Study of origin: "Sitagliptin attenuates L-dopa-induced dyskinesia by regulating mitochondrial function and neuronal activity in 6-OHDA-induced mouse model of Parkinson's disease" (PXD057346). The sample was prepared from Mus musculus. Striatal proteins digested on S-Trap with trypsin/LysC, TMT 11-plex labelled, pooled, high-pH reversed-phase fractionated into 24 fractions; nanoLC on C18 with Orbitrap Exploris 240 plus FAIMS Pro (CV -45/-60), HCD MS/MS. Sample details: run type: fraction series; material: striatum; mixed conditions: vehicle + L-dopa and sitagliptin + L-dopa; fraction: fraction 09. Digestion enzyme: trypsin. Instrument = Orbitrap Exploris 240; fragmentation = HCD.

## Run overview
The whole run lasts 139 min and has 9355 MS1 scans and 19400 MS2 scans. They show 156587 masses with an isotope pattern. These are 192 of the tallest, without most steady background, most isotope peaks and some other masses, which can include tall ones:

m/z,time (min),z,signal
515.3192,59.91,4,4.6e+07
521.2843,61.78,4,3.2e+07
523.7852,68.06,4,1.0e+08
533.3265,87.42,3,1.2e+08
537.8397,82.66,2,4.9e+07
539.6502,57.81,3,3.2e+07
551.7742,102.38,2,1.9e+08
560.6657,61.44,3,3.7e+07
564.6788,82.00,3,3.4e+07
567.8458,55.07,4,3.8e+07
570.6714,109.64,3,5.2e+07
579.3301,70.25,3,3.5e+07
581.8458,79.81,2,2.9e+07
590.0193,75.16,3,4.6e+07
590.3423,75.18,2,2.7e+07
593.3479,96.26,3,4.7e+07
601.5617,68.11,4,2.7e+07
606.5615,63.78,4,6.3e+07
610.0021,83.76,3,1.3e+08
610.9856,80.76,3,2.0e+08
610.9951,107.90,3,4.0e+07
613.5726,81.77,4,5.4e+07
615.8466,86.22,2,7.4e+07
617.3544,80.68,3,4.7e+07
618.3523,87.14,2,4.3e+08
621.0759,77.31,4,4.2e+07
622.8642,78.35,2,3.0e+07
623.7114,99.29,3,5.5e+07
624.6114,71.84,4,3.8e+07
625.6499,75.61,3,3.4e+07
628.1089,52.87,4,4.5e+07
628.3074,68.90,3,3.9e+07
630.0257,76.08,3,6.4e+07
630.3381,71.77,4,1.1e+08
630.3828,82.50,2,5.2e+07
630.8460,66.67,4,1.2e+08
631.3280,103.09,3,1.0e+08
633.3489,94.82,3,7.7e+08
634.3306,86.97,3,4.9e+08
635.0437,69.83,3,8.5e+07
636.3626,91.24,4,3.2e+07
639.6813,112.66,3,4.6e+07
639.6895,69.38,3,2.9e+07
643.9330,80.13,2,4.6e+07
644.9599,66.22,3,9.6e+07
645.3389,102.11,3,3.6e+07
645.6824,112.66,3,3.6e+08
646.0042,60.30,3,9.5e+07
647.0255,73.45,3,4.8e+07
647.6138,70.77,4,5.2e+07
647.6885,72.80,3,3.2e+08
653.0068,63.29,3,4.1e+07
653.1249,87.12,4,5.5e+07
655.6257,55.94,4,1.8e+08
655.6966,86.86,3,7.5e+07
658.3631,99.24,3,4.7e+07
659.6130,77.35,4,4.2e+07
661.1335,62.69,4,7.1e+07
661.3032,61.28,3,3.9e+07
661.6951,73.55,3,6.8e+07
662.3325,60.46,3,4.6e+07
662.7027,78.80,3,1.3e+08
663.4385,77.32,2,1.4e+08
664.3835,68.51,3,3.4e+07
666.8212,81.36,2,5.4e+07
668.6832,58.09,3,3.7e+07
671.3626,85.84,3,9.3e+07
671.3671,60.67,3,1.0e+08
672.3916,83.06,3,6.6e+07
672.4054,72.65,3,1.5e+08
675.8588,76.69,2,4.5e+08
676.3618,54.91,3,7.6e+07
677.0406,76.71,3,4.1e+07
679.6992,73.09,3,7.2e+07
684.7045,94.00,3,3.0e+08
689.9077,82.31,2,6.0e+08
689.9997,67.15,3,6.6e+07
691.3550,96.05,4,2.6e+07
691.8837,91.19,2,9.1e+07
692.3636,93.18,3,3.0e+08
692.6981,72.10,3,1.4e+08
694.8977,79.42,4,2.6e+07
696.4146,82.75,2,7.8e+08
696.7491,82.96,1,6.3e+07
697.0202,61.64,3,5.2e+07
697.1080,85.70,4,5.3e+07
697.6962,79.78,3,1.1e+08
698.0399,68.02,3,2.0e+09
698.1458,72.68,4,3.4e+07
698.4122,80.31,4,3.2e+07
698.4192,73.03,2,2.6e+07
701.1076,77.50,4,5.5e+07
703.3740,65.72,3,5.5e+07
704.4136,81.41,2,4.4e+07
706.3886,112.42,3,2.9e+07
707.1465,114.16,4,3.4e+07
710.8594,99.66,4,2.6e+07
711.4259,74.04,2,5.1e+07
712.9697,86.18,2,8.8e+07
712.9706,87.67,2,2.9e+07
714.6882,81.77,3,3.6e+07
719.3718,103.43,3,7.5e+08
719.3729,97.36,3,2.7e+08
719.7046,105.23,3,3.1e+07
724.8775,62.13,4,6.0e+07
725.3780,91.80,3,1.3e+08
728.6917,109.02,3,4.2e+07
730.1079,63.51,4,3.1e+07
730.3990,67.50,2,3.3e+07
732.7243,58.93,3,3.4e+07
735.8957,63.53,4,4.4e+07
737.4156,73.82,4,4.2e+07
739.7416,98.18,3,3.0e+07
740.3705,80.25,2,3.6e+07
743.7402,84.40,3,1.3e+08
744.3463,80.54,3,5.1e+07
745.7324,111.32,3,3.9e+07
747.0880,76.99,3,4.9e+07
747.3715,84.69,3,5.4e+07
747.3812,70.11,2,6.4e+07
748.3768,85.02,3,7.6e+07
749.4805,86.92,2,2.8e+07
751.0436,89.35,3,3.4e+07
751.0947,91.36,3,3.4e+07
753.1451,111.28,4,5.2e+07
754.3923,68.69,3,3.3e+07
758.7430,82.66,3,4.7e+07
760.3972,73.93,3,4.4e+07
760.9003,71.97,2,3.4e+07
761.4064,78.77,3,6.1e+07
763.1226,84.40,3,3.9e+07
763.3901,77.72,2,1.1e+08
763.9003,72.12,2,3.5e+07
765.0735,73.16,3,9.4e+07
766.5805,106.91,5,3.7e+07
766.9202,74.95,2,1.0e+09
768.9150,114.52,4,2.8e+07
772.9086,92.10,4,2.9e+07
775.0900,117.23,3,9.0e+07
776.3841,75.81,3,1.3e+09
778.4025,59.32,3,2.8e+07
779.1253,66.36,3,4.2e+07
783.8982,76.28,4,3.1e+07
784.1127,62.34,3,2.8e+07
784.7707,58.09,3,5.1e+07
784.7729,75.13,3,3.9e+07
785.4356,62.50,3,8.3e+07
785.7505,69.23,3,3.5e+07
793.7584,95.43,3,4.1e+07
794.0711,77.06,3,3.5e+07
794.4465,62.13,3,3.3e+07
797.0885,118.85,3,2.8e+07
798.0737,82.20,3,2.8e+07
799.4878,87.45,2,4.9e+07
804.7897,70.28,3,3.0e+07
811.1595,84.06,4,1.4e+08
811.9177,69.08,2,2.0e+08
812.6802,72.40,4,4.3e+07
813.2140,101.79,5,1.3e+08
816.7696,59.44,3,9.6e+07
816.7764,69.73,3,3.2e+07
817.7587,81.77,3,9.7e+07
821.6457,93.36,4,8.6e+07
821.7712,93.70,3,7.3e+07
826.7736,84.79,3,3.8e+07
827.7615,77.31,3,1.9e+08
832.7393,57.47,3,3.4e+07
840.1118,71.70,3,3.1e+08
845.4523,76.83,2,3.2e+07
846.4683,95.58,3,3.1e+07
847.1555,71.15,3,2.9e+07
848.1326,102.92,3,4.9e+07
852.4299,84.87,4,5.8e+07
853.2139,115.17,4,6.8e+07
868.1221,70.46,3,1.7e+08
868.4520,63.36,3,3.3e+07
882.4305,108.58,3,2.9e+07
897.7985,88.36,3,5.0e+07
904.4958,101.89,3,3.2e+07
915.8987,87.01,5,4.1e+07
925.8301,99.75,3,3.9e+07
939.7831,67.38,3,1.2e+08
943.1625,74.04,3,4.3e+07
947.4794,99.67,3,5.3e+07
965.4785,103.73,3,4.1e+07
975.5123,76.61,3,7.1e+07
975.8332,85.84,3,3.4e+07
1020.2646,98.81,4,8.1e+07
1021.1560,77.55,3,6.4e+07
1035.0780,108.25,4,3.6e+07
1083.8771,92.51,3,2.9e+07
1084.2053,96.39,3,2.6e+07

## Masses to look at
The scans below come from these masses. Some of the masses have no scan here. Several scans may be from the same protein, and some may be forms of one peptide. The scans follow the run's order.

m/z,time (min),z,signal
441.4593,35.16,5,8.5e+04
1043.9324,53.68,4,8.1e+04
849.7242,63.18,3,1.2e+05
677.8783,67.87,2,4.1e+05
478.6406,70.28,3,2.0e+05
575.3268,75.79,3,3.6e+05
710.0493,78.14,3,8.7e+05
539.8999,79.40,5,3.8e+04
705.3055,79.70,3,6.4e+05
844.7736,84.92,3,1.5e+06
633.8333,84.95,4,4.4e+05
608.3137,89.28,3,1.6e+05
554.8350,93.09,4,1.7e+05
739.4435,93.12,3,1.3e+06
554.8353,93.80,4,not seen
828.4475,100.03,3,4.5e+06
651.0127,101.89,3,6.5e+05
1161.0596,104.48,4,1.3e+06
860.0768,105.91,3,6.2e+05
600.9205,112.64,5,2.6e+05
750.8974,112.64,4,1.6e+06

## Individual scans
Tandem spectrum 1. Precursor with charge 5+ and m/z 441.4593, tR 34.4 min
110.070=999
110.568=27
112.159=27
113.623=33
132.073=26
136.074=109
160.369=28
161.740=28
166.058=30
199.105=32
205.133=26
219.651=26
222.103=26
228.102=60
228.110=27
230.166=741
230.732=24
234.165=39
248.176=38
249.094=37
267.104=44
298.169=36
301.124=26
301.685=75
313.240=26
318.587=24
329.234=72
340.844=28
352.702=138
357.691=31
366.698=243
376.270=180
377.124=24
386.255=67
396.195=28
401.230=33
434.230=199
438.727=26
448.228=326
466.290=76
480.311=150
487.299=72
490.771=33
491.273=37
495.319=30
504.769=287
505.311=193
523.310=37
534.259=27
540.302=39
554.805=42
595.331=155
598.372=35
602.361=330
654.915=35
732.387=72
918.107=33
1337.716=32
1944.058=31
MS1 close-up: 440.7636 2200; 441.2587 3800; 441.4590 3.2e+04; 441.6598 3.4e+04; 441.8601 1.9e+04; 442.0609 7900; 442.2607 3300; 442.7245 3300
Peak assignments:
ion	m/z
y1	376.270
y2	505.311
y3	602.361
y3^2+	301.685
y4^2+	480.311
y6^2+	598.372
y7^2+	654.915
b1	329.234
b2	466.290
b3	595.331
b3^2+	298.169
b4	732.387
b4^2+	366.698
b5^2+	448.228
b6^2+	504.769
y2-18	487.299
b4-18^2+	357.691
HE-18 internal	249.094
HE internal	267.104
HY internal	301.124
HK(tmt) internal	495.319
immonium H	110.070
immonium Y	136.074
whole tag	230.166
Suggested sequence: (tmt)-VHEHYLVHK(tmt)PEK(tmt) - very strong, 99%

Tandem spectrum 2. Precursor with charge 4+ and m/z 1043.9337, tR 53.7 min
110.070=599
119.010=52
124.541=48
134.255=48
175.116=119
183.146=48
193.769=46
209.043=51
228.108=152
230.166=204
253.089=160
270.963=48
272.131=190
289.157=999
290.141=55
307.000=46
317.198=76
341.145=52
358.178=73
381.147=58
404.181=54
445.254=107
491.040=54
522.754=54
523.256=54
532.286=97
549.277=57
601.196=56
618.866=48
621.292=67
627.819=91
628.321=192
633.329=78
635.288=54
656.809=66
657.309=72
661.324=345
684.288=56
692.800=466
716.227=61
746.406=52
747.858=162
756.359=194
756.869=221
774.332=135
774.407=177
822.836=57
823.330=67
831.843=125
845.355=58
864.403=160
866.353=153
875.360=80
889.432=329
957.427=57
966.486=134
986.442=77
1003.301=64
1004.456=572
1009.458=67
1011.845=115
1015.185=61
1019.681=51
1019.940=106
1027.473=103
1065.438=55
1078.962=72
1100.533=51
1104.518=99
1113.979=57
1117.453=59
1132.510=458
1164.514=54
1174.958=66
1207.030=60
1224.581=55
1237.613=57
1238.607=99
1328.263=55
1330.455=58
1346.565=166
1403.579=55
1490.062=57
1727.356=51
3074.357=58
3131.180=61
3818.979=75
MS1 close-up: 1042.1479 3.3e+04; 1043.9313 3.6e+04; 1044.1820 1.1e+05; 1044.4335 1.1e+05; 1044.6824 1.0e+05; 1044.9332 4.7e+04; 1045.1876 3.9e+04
Peak assignments: no assignments
Suggested sequence: no peptide assigned

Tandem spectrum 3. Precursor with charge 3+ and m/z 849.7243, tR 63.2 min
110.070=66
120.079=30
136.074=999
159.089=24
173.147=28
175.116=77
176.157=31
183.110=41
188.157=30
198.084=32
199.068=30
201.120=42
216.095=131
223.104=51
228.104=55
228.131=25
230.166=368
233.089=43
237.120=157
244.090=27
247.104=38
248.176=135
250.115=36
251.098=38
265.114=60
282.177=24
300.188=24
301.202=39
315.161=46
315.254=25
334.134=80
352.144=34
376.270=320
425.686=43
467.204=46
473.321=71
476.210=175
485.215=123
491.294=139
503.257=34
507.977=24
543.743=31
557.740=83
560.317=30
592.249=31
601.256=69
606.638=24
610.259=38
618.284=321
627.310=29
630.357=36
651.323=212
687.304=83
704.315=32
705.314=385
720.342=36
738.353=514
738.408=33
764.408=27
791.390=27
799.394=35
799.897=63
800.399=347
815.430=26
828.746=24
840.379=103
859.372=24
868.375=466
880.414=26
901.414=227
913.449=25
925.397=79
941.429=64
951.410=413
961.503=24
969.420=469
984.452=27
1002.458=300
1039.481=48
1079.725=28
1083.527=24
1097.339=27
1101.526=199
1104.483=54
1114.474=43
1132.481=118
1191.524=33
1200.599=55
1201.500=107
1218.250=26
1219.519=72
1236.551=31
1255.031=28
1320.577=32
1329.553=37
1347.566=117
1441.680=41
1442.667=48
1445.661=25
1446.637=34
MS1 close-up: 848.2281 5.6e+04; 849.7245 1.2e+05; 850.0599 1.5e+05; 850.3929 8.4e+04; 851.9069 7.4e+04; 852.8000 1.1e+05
Peak assignments:
ion	m/z
y1	376.270
y2	491.294
y3	651.323
y4	738.353
y5	901.414
y6	1002.458
y7	1101.526
y8	1200.599
b3	503.257
b4	618.284
b5	705.314
b6	868.375
b7	969.420
b8	1132.481
b9	1219.519
b10	1347.566
b11	1446.637
y4-18	720.342
y6-18	984.452
b5-18	687.304
b7-18	951.410
b8-18	1114.474
b9-18	1201.500
b10-18	1329.553
a6	840.379
a7	941.429
a8	1104.483
a9	1191.524
VT-18 internal	183.110
SQ-18 internal	198.084
VT internal	201.120
SQ internal	216.095
SY-28 internal	223.104
QV internal	228.131
SY-18 internal	233.089
YT-28 internal	237.120
YT-18 internal	247.104
SY internal	251.098
YT internal	265.114
VVT-18 internal	282.177
VVT internal	300.188
SQV internal	315.161
SYT-18 internal	334.134
SYT internal	352.144
immonium Y	136.074
whole tag	230.166
Suggested sequence: (tmt)-GESDSYTYSQVVTYSC(cam)DK(tmt) - very strong, 99%

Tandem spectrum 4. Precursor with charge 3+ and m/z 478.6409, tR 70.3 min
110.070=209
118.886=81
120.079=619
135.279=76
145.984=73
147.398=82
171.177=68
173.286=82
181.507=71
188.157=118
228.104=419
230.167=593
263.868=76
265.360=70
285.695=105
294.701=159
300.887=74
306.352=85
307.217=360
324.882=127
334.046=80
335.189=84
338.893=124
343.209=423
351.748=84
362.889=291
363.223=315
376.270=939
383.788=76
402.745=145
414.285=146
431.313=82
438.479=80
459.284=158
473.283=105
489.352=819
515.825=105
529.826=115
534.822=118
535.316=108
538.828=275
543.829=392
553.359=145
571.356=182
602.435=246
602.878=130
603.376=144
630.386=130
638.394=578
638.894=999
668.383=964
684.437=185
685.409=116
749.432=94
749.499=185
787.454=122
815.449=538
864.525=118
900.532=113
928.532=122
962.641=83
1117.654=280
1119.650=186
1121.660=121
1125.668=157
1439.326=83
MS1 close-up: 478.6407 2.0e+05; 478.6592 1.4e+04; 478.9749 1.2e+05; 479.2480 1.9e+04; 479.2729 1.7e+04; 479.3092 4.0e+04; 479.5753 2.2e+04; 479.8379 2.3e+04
Peak assignments:
ion	m/z
y1	376.270
y2	489.352
y3	602.435
y4	749.499
y5	864.525
b2	414.285
b3^2+	285.695
b4	685.409
b4^2+	343.209
b6^2+	473.283
b7^2+	529.826
b3-17	553.359
b4-17	668.383
b5-17	815.449
b6-17	928.532
immonium F	120.079
whole tag	230.167
Suggested sequence: (tmt)-ALRDFLLK(tmt) - very strong, 99%

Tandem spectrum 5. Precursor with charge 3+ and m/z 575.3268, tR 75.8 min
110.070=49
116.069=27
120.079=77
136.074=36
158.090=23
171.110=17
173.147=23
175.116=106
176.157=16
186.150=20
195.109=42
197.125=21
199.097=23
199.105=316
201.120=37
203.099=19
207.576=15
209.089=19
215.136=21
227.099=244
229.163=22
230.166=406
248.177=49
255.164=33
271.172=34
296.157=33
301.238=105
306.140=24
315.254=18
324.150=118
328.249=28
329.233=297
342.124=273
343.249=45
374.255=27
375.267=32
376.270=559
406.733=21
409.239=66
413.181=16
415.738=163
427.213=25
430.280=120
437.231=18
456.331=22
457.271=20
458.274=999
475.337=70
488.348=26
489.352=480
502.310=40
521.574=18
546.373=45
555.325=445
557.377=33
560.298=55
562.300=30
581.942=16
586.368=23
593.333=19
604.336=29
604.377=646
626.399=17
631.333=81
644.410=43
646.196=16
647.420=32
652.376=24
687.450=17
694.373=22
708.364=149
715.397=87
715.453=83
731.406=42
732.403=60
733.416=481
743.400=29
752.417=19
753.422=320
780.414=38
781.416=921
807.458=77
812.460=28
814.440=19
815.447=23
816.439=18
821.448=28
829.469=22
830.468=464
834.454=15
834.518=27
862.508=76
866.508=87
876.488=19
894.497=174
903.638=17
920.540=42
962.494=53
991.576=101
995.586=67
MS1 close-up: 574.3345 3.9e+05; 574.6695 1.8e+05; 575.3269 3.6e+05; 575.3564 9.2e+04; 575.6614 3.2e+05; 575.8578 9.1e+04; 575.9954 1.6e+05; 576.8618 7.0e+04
Peak assignments:
ion	m/z
y1	376.270
y2	489.352
y3	604.377
y4	733.416
y5	830.468
y5^2+	415.738
b1	329.233
b2	458.274
b3	555.325
b4	652.376
b5	781.416
b6	894.497
y3-18	586.368
y5-18	812.460
y5-18^2+	406.733
b6-18	876.488
a1	301.238
a2	430.280
a5	753.422
a6	866.508
PP internal	195.109
EP-28 internal	199.105
EP-18 internal	209.089
EP internal	227.099
EPP-18 internal	306.140
EPP internal	324.150
PED internal	342.124
PPEL internal	437.231
whole tag	230.166
Suggested sequence: (tmt)-VEPPELPEDLK(tmt) - very strong, 99%

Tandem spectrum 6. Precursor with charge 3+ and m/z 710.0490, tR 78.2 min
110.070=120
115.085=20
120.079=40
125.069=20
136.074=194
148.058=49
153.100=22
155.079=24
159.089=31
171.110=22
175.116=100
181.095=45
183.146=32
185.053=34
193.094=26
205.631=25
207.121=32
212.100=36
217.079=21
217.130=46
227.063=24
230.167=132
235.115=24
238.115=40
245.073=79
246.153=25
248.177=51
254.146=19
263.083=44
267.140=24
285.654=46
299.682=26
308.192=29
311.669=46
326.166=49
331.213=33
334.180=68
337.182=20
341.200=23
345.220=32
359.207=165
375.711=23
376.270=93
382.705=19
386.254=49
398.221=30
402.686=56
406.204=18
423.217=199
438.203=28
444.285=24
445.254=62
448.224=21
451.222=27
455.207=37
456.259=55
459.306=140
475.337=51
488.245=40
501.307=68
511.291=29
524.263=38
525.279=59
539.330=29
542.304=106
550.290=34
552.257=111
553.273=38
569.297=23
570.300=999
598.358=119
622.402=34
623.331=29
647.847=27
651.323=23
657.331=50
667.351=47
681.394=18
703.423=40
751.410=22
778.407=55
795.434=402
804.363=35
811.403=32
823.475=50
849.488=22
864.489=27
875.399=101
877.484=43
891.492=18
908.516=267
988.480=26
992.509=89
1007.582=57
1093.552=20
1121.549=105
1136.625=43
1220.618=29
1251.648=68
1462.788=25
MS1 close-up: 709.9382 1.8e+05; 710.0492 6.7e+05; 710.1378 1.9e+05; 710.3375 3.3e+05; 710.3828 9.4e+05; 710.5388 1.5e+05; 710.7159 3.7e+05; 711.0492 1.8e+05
Peak assignments: no assignments
Suggested sequence: no confident match

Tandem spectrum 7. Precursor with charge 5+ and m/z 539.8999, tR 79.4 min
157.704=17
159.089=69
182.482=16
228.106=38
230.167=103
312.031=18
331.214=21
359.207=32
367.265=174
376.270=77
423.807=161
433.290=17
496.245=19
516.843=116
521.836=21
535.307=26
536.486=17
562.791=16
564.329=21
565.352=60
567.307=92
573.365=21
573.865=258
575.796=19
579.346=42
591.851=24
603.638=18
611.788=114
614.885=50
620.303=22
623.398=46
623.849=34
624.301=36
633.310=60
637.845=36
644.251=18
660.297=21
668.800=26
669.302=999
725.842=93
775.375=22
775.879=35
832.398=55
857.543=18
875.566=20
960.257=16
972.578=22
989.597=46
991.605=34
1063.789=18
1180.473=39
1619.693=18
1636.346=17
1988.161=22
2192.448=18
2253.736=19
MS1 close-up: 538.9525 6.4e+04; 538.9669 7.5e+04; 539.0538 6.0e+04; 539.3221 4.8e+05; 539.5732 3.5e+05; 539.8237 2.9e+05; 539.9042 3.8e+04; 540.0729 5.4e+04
Peak assignments:
ion	m/z
y1	376.270
y2^2+	367.265
y3^2+	423.807
y4^2+	516.843
y5^2+	573.865
y6^2+	623.398
b1	359.207
b9^2+	611.788
b10^2+	669.302
b11^2+	725.842
b12^2+	775.375
b13^2+	832.398
y5-17^2+	565.352
y6-17^2+	614.885
b10-18^2+	660.297
a1	331.214
immonium W	159.089
whole tag	230.167
b12^2+ iso1	775.879
Suggested sequence: (tmt)-EYTAGREADDIVNWLK(tmt)K(tmt) - very strong, 99%

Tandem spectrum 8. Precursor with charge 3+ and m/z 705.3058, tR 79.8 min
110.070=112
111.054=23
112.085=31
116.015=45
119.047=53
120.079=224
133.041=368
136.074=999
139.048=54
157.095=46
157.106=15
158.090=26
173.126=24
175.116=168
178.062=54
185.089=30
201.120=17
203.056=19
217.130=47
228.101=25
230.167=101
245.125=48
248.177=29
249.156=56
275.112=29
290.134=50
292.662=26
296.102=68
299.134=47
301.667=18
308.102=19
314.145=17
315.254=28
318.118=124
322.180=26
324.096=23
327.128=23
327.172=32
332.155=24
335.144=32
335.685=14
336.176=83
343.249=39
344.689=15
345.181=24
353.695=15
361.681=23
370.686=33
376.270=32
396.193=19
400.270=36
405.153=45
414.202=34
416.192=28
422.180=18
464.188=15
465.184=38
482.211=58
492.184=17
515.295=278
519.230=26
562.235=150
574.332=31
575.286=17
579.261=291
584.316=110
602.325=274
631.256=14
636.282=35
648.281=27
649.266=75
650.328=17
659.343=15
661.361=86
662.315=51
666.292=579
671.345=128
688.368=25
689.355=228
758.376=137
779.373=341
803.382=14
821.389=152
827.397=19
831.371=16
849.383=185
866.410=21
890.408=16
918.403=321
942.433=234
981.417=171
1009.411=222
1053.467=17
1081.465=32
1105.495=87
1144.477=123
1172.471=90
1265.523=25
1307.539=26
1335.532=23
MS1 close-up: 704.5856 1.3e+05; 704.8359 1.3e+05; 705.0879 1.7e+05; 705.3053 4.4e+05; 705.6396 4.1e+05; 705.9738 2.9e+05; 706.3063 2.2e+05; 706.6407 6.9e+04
Peak assignments:
ion	m/z
y1	175.116
y2	335.144
y3	482.211
y4	579.261
y4^2+	290.134
y5	666.292
y6	779.373
y7	942.433
y8	1105.495
y9	1265.523
b1	343.249
b2	400.270
b3	515.295
b4	602.325
b5	689.355
b6	849.383
b7	1009.411
b8	1172.471
b9	1335.532
y1-18	157.106
y1-17	158.090
y2-17	318.118
y3-17	465.184
y4-17	562.235
y5-18	648.281
y5-17	649.266
b4-18	584.316
b5-18	671.345
b6-18	831.371
a1	315.254
a4	574.332
a5	661.361
a6	821.389
a7	981.417
a8	1144.477
a9	1307.539
SP-28 internal	157.095
IS-28 internal	173.126
SP internal	185.089
IS internal	201.120
PF-28 internal	217.130
PF internal	245.125
C(cam)Y-28 internal	296.102
YY-28 internal	299.134
FC(cam) internal	308.102
SPF-18 internal	314.145
C(cam)Y internal	324.096
YY internal	327.128
SPF internal	332.155
PFC(cam) internal	405.153
SPFC(cam) internal	492.184
immonium R-17	112.085
immonium F	120.079
immonium C(cam)	133.041
immonium Y	136.074
whole tag	230.167
Suggested sequence: (tmt)-LGDSSC(cam)C(cam)YYISPFC(cam)R - very strong, 99%

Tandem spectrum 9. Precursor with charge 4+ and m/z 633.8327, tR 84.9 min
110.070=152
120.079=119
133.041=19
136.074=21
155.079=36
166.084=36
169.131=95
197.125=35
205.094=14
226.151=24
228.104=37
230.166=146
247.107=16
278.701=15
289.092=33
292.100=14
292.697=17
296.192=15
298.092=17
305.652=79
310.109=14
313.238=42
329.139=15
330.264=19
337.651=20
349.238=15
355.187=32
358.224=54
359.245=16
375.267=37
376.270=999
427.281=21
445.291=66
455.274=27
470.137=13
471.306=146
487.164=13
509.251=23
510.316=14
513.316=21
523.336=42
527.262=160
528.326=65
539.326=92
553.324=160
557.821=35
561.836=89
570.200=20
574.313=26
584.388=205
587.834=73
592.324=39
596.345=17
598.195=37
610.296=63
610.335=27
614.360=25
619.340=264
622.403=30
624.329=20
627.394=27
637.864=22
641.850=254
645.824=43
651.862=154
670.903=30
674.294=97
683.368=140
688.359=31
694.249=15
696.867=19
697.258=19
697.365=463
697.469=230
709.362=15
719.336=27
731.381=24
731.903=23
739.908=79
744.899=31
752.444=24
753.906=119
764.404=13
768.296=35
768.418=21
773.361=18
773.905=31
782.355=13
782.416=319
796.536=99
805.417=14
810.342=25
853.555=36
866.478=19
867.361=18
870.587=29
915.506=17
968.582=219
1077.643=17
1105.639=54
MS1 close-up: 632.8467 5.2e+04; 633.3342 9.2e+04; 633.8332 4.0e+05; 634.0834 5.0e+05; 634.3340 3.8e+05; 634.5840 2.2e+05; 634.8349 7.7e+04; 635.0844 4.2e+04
Peak assignments:
ion	m/z
y1	376.270
y2	527.262
y3	674.294
y3^2+	337.651
y4	773.361
b1	358.224
b2	471.306
b3	584.388
b4	697.469
b5	796.536
b6	853.555
b7	968.582
b8	1105.639
b8^2+	553.324
b10^2+	697.365
b11^2+	753.906
b12^2+	782.416
y1-17	359.245
y2-18	509.251
y3-64	610.296
y3-64^2+	305.652
y3-17^2+	329.139
y4-64	709.362
b9-18^2+	624.329
b10-18^2+	688.359
b11-18^2+	744.899
b12-17^2+	773.905
a8	1077.643
GP internal	155.079
PV-28 internal	169.131
PV internal	197.125
VM(ox) internal	247.107
C(cam)Q internal	289.092
PVV internal	296.192
HC(cam) internal	298.092
GDH internal	310.109
GDHC(cam) internal	470.137
immonium H	110.070
immonium C(cam)	133.041
whole tag	230.166
Suggested sequence: (tmt)-QLILVGDHC(cam)QLGPVVM(ox)C(triox)K(tmt) - strong, 90%

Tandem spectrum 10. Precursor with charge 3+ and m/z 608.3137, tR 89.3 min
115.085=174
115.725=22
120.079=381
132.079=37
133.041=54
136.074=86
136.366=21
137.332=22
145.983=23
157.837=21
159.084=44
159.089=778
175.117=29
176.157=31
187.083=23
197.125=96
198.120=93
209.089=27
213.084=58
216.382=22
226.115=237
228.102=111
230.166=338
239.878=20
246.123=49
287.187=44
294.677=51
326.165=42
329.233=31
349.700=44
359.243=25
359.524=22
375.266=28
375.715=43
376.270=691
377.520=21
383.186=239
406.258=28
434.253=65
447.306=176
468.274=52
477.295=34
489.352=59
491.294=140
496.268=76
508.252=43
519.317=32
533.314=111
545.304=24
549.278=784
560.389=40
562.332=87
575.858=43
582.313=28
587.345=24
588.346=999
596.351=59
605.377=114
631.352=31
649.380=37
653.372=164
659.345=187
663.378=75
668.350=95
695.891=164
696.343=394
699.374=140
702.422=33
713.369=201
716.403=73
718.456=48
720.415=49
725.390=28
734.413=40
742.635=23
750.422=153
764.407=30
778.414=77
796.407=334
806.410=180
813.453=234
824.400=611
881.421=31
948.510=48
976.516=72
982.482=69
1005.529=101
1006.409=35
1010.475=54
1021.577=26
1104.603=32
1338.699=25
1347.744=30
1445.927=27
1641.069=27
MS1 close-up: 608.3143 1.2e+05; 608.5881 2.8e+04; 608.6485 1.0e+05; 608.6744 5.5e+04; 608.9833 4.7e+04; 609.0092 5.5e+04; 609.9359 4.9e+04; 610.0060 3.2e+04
Peak assignments:
ion	m/z
y1	376.270
y2	491.294
y3	588.346
y3^2+	294.677
y4	716.403
y5	813.453
b1	287.187
b2	434.253
b3	549.278
b4	696.343
b5	824.400
b6	1010.475
y1-17	359.243
y4-17	699.374
y4-18^2+	349.700
a2	406.258
a4	668.350
a5	796.407
a6	982.482
PQ-28 internal	198.120
PD internal	213.084
PQ internal	226.115
immonium F	120.079
immonium W	159.089
whole tag	230.166
Suggested sequence: (tmt)-GFDFQWPQPDK(tmt) - very strong, 99%

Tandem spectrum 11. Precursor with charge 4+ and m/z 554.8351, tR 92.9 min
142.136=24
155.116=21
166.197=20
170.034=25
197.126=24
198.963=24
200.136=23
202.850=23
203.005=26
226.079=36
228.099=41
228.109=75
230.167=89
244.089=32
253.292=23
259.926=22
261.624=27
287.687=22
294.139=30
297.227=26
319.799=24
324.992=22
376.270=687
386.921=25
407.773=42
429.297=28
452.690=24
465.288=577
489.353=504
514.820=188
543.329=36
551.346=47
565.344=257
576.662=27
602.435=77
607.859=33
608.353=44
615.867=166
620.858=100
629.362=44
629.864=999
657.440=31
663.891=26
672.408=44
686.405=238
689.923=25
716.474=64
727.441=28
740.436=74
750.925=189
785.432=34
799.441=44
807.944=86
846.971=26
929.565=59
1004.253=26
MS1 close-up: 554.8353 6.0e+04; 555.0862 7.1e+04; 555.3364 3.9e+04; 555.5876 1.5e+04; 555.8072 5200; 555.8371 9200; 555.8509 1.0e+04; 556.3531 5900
Peak assignments:
ion	m/z
y1	376.270
y2	489.353
y3	602.435
y4	716.474
b3^2+	407.773
b4	929.565
b4^2+	465.288
b5^2+	514.820
b6^2+	565.344
b7^2+	629.864
b8^2+	686.405
b9^2+	750.925
b10^2+	807.944
b7-18^2+	620.858
b10-17^2+	799.441
EN-18 internal	226.079
EN internal	244.089
whole tag	230.167
Suggested sequence: (tmt)-IK(tmt)NDVTELENLIK(tmt) - very strong, 99%

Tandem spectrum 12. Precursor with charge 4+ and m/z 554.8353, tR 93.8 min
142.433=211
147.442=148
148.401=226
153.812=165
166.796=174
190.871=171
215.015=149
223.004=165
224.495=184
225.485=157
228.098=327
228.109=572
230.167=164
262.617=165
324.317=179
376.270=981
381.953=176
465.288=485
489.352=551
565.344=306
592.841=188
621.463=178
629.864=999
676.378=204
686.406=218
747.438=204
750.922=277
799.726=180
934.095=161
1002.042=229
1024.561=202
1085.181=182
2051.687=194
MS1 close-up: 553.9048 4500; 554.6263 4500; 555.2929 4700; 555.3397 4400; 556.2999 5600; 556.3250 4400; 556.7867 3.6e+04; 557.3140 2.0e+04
The same precursor as scan 11. Recurring here: scan 11's b4^2+, b6^2+, b7^2+, b8^2+, b9^2+, y1 and y2.
Peak assignments:
ion	m/z
y1	376.270
y2	489.352
b4^2+	465.288
b6^2+	565.344
b7^2+	629.864
b8^2+	686.406
b9^2+	750.922
whole tag	230.167
Suggested sequence: (tmt)-IK(tmt)NDVTELENLIK(tmt) - very strong, 99%

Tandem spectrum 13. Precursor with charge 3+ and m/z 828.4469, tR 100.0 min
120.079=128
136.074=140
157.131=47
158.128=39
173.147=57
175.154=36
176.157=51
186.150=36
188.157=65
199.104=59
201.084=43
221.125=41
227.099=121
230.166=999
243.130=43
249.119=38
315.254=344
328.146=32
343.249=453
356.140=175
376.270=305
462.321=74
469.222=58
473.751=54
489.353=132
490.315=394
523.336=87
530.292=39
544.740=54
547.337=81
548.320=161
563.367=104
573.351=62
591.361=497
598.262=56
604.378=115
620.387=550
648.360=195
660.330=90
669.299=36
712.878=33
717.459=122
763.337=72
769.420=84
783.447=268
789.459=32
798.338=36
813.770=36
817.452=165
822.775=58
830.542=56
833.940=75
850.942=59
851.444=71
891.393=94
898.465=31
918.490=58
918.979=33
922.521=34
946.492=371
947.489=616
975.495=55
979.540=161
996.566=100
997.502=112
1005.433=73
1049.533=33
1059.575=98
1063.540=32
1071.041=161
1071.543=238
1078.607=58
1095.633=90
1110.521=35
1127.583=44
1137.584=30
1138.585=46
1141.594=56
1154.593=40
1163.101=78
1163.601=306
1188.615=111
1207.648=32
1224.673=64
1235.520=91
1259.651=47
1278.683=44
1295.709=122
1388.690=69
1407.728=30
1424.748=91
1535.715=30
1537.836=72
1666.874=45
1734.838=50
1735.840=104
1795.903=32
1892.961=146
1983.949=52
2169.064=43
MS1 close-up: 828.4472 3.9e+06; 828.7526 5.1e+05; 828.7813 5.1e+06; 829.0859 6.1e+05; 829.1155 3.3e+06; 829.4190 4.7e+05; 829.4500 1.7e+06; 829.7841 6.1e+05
Peak assignments:
ion	m/z
y1	376.270
y2	523.336
y3	620.387
y4	783.447
y6	996.566
y7	1095.633
y7^2+	548.320
y8	1224.673
y9	1295.709
y9^2+	648.360
y10	1424.748
y10^2+	712.878
y11	1537.836
y11^2+	769.420
y12	1666.874
y12^2+	833.940
y13	1795.903
y13^2+	898.465
y14	1892.961
y15^2+	997.502
y16^2+	1071.041
b1	343.249
b2	490.315
b3	591.361
b5	817.452
b6	946.492
b7	1059.575
b8	1188.615
b9	1259.651
b10	1388.690
b13^2+	850.942
y5-17	922.521
y6-17	979.540
y7-17	1078.607
y8-17	1207.648
y9-17	1278.683
y10-17	1407.728
b3-18	573.351
a1	315.254
a2	462.321
a3	563.367
a5	789.459
parent-17^3+	822.775
TP internal	199.104
EA internal	201.084
FT-28 internal	221.125
PE internal	227.099
EL internal	243.130
FT internal	249.119
TPE internal	328.146
PEE internal	356.140
PEEL internal	469.222
PEELE internal	598.262
PEELEA internal	669.299
immonium F	120.079
immonium Y	136.074
whole tag	230.166
b13^2+ iso1	851.444
y16^2+ iso1	1071.543
Suggested sequence: (tmt)-IFTPEELEAEVGRYPFK(tmt) - very strong, 99%

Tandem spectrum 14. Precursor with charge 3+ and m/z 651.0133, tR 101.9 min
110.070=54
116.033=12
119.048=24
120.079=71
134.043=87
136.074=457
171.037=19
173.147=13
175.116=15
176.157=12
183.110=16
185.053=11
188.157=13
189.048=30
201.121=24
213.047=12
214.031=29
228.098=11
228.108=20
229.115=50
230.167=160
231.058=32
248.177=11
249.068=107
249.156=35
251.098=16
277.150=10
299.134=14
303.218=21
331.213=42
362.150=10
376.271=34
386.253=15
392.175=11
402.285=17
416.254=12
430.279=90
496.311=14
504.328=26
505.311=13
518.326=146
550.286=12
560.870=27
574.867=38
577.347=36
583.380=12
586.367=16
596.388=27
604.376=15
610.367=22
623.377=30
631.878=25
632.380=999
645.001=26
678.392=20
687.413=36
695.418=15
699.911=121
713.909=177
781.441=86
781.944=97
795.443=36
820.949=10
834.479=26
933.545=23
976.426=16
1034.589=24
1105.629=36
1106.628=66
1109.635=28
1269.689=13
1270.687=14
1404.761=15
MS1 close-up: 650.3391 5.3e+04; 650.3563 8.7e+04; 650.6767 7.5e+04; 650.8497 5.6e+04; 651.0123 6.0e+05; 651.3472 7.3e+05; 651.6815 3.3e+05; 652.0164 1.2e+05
Peak assignments:
ion	m/z
y1	134.043
y2	249.068
y3	362.150
b1	331.213
b2	430.279
b3	577.347
b4	678.392
b5^2+	518.326
b6^2+	574.867
b7^2+	632.380
b8^2+	713.909
b9^2+	795.443
y1-18	116.033
y2-18	231.058
b7-18^2+	623.377
a1	303.218
a2	402.285
parent-18^3+	645.001
LD-28 internal	201.121
LD internal	229.115
YL-28 internal	249.156
YL internal	277.150
LDY internal	392.175
K(tmt)LD internal	586.367
TK(tmt)LD internal	687.413
immonium F	120.079
immonium Y	136.074
whole tag	230.167
Suggested sequence: (tmt)-TVFTK(tmt)LDYYLDD - very strong, 99%

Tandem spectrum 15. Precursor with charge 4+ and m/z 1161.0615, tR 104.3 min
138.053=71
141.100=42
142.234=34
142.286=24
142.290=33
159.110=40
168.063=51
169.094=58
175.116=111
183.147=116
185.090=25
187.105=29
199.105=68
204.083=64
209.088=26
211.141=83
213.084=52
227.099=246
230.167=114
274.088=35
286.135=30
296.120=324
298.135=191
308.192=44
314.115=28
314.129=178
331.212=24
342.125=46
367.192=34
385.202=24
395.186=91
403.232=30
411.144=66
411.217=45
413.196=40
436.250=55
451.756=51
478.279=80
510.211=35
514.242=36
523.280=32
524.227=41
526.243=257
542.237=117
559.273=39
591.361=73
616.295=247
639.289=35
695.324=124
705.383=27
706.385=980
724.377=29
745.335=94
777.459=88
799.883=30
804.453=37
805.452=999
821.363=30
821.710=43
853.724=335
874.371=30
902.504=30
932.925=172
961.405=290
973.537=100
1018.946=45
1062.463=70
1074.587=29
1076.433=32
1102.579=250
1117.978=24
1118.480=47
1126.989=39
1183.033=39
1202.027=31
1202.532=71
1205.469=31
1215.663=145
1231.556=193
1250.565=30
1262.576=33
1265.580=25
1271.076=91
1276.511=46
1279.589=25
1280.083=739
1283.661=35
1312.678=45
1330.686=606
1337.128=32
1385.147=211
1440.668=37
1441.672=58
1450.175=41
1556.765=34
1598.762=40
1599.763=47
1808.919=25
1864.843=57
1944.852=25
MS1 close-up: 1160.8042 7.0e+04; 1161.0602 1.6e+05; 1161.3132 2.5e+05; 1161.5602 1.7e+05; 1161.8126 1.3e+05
Peak assignments:
ion	m/z
y1	175.116
y5	559.273
y6	616.295
y7	745.335
y8	874.371
y9	961.405
y10	1076.433
y11	1205.469
y12	1276.511
y16	1864.843
y16^2+	932.925
y18^2+	1018.946
y19^2+	1062.463
y21^2+	1183.033
y22^2+	1231.556
y23^2+	1280.083
y23^3+	853.724
y25^2+	1385.147
b1	331.212
b2	478.279
b3	591.361
b4	706.385
b5	805.452
b6	902.504
b7	973.537
b8	1102.579
b9	1215.663
b10	1330.686
y20-17^2+	1117.978
y23-18^2+	1271.076
y26-18^2+	1440.668
b10-18	1312.678
a5	777.459
a8	1074.587
PA-28 internal	141.100
SV-28 internal	159.110
PA internal	169.094
PL-28 internal	183.147
DP-28 internal	185.090
SV internal	187.105
PE-28 internal	199.105
PE-18 internal	209.088
PL internal	211.141
DP internal	213.084
PE internal	227.099
PES-18 internal	296.120
PAE internal	298.135
PLP internal	308.192
PES internal	314.129
DPE internal	342.125
PAEL internal	411.217
PESV internal	413.196
PPLQ internal	436.250
PPLQS internal	523.280
PAELD internal	526.243
PESVE internal	542.237
PESVEP internal	639.289
whole tag	230.167
y20-17^2+ iso1	1118.480
Suggested sequence: (tmt)-TFLDVPAELDPESVEPLPPLQSGDSGSK(tmt)AEDSEEGPGTER with an M+1 precursor - strong, 90%

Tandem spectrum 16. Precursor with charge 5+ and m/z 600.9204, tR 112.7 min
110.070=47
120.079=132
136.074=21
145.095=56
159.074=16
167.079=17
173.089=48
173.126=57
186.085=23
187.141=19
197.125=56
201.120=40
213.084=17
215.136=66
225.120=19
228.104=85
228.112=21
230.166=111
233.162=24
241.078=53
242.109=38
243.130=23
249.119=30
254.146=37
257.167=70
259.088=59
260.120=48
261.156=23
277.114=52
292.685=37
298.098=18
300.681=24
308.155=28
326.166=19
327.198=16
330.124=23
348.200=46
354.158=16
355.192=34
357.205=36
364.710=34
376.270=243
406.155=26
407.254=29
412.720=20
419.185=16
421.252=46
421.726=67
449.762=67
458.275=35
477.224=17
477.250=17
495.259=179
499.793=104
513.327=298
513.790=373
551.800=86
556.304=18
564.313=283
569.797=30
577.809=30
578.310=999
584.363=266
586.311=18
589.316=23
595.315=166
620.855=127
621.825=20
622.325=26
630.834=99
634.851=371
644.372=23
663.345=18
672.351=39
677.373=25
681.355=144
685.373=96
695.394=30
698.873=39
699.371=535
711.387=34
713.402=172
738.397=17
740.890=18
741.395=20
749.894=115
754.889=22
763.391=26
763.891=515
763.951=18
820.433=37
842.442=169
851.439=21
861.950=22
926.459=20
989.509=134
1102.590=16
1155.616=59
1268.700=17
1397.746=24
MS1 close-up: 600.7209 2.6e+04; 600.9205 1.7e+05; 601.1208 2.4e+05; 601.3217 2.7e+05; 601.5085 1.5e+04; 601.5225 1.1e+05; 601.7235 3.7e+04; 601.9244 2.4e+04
Peak assignments:
ion	m/z
y1	376.270
y2	513.327
y2^2+	257.167
y3	584.363
y3^2+	292.685
y4	713.402
y4^2+	357.205
y5	842.442
y5^2+	421.726
y6	989.509
y6^2+	495.259
y7	1102.590
y7^2+	551.800
y8^2+	595.315
y9^2+	630.834
y10^2+	681.355
b3^2+	300.681
b4^2+	364.710
b5^2+	421.252
b6^2+	449.762
b7^2+	513.790
b8	1155.616
b8^2+	578.310
b9	1268.700
b9^2+	634.851
b10	1397.746
b10^2+	699.371
b11^2+	763.891
b12^2+	820.433
y4-18	695.394
y4-18^2+	348.200
y5-18^2+	412.720
y8-18^2+	586.311
y9-18^2+	621.825
y9-17^2+	622.325
y10-18^2+	672.351
b4-17	711.387
b8-17^2+	569.797
b11-18^2+	754.889
b13-18^2+	861.950
TA-28 internal	145.095
AS internal	159.074
TA internal	173.089
SL-28 internal	173.126
GQ internal	186.085
LT-28 internal	187.141
LT-18 internal	197.125
SL internal	201.120
LT internal	215.136
EL-18 internal	225.120
LF-28 internal	233.162
EE-18 internal	241.078
TAS-18 internal	242.109
EL internal	243.130
FE-28 internal	249.119
EE internal	259.088
TAS internal	260.120
LF internal	261.156
FE internal	277.114
EEA internal	330.124
FEE internal	406.155
SLFE internal	477.224
immonium H	110.070
immonium F	120.079
whole tag	230.166
Suggested sequence: (tmt)-VRDQLGQELEELTASLFEEAHK(tmt) - very strong, 99%

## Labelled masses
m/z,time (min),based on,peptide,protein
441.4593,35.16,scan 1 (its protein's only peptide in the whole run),(tmt)-VHEHYLVHK(tmt)PEK(tmt),Cryzl1 (rests on one peptide)
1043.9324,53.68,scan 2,no label,-
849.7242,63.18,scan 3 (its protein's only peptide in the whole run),(tmt)-GESDSYTYSQVVTYSC(cam)DK(tmt),Cd55 (rests on one peptide)
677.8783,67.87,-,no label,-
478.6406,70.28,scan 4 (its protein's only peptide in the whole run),(tmt)-ALRDFLLK(tmt),Cbr1 (rests on one peptide)
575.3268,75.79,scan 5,(tmt)-VEPPELPEDLK(tmt),Them6
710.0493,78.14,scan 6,no label,-
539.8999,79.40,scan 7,(tmt)-EYTAGREADDIVNWLK(tmt)K(tmt),P4hb
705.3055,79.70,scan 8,(tmt)-LGDSSC(cam)C(cam)YYISPFC(cam)R,Rab3ip
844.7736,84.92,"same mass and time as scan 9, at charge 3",(tmt)-QLILVGDHC(cam)QLGPVVM(ox)C(triox)K(tmt),Upf1
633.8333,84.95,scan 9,(tmt)-QLILVGDHC(cam)QLGPVVM(ox)C(triox)K(tmt),Upf1
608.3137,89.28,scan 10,(tmt)-GFDFQWPQPDK(tmt),Upf1
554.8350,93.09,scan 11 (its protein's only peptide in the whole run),(tmt)-IK(tmt)NDVTELENLIK(tmt),Sfr1 (rests on one peptide)
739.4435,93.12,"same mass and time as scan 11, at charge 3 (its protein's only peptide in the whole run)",(tmt)-IK(tmt)NDVTELENLIK(tmt),Sfr1 (rests on one peptide)
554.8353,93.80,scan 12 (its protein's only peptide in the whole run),(tmt)-IK(tmt)NDVTELENLIK(tmt),Sfr1 (rests on one peptide)
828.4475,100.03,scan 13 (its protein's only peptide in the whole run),(tmt)-IFTPEELEAEVGRYPFK(tmt),Hspa13 (rests on one peptide)
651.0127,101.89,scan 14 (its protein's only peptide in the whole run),(tmt)-TVFTK(tmt)LDYYLDD,Tor1a (rests on one peptide)
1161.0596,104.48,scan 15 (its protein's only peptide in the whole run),(tmt)-TFLDVPAELDPESVEPLPPLQSGDSGSK(tmt)AEDSEEGPGTER with an M+1 precursor,Ppp1r3g (rests on one peptide)
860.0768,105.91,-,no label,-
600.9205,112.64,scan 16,(tmt)-VRDQLGQELEELTASLFEEAHK(tmt),Rab3ip
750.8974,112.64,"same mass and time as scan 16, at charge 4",(tmt)-VRDQLGQELEELTASLFEEAHK(tmt),Rab3ip

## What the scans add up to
- Scans 8 and 16: 2 peptides of RAB3A interacting protein (Rab3ip, A0A1W2P7K6). These scans cover residues 185-206 and 394-408 of its 460 residues.
- Scans 9 and 10: 2 peptides of Regulator of nonsense transcripts 1 (Upf1, Q9EPU0). These scans cover residues 662-679 and 740-750 of its 1124 residues.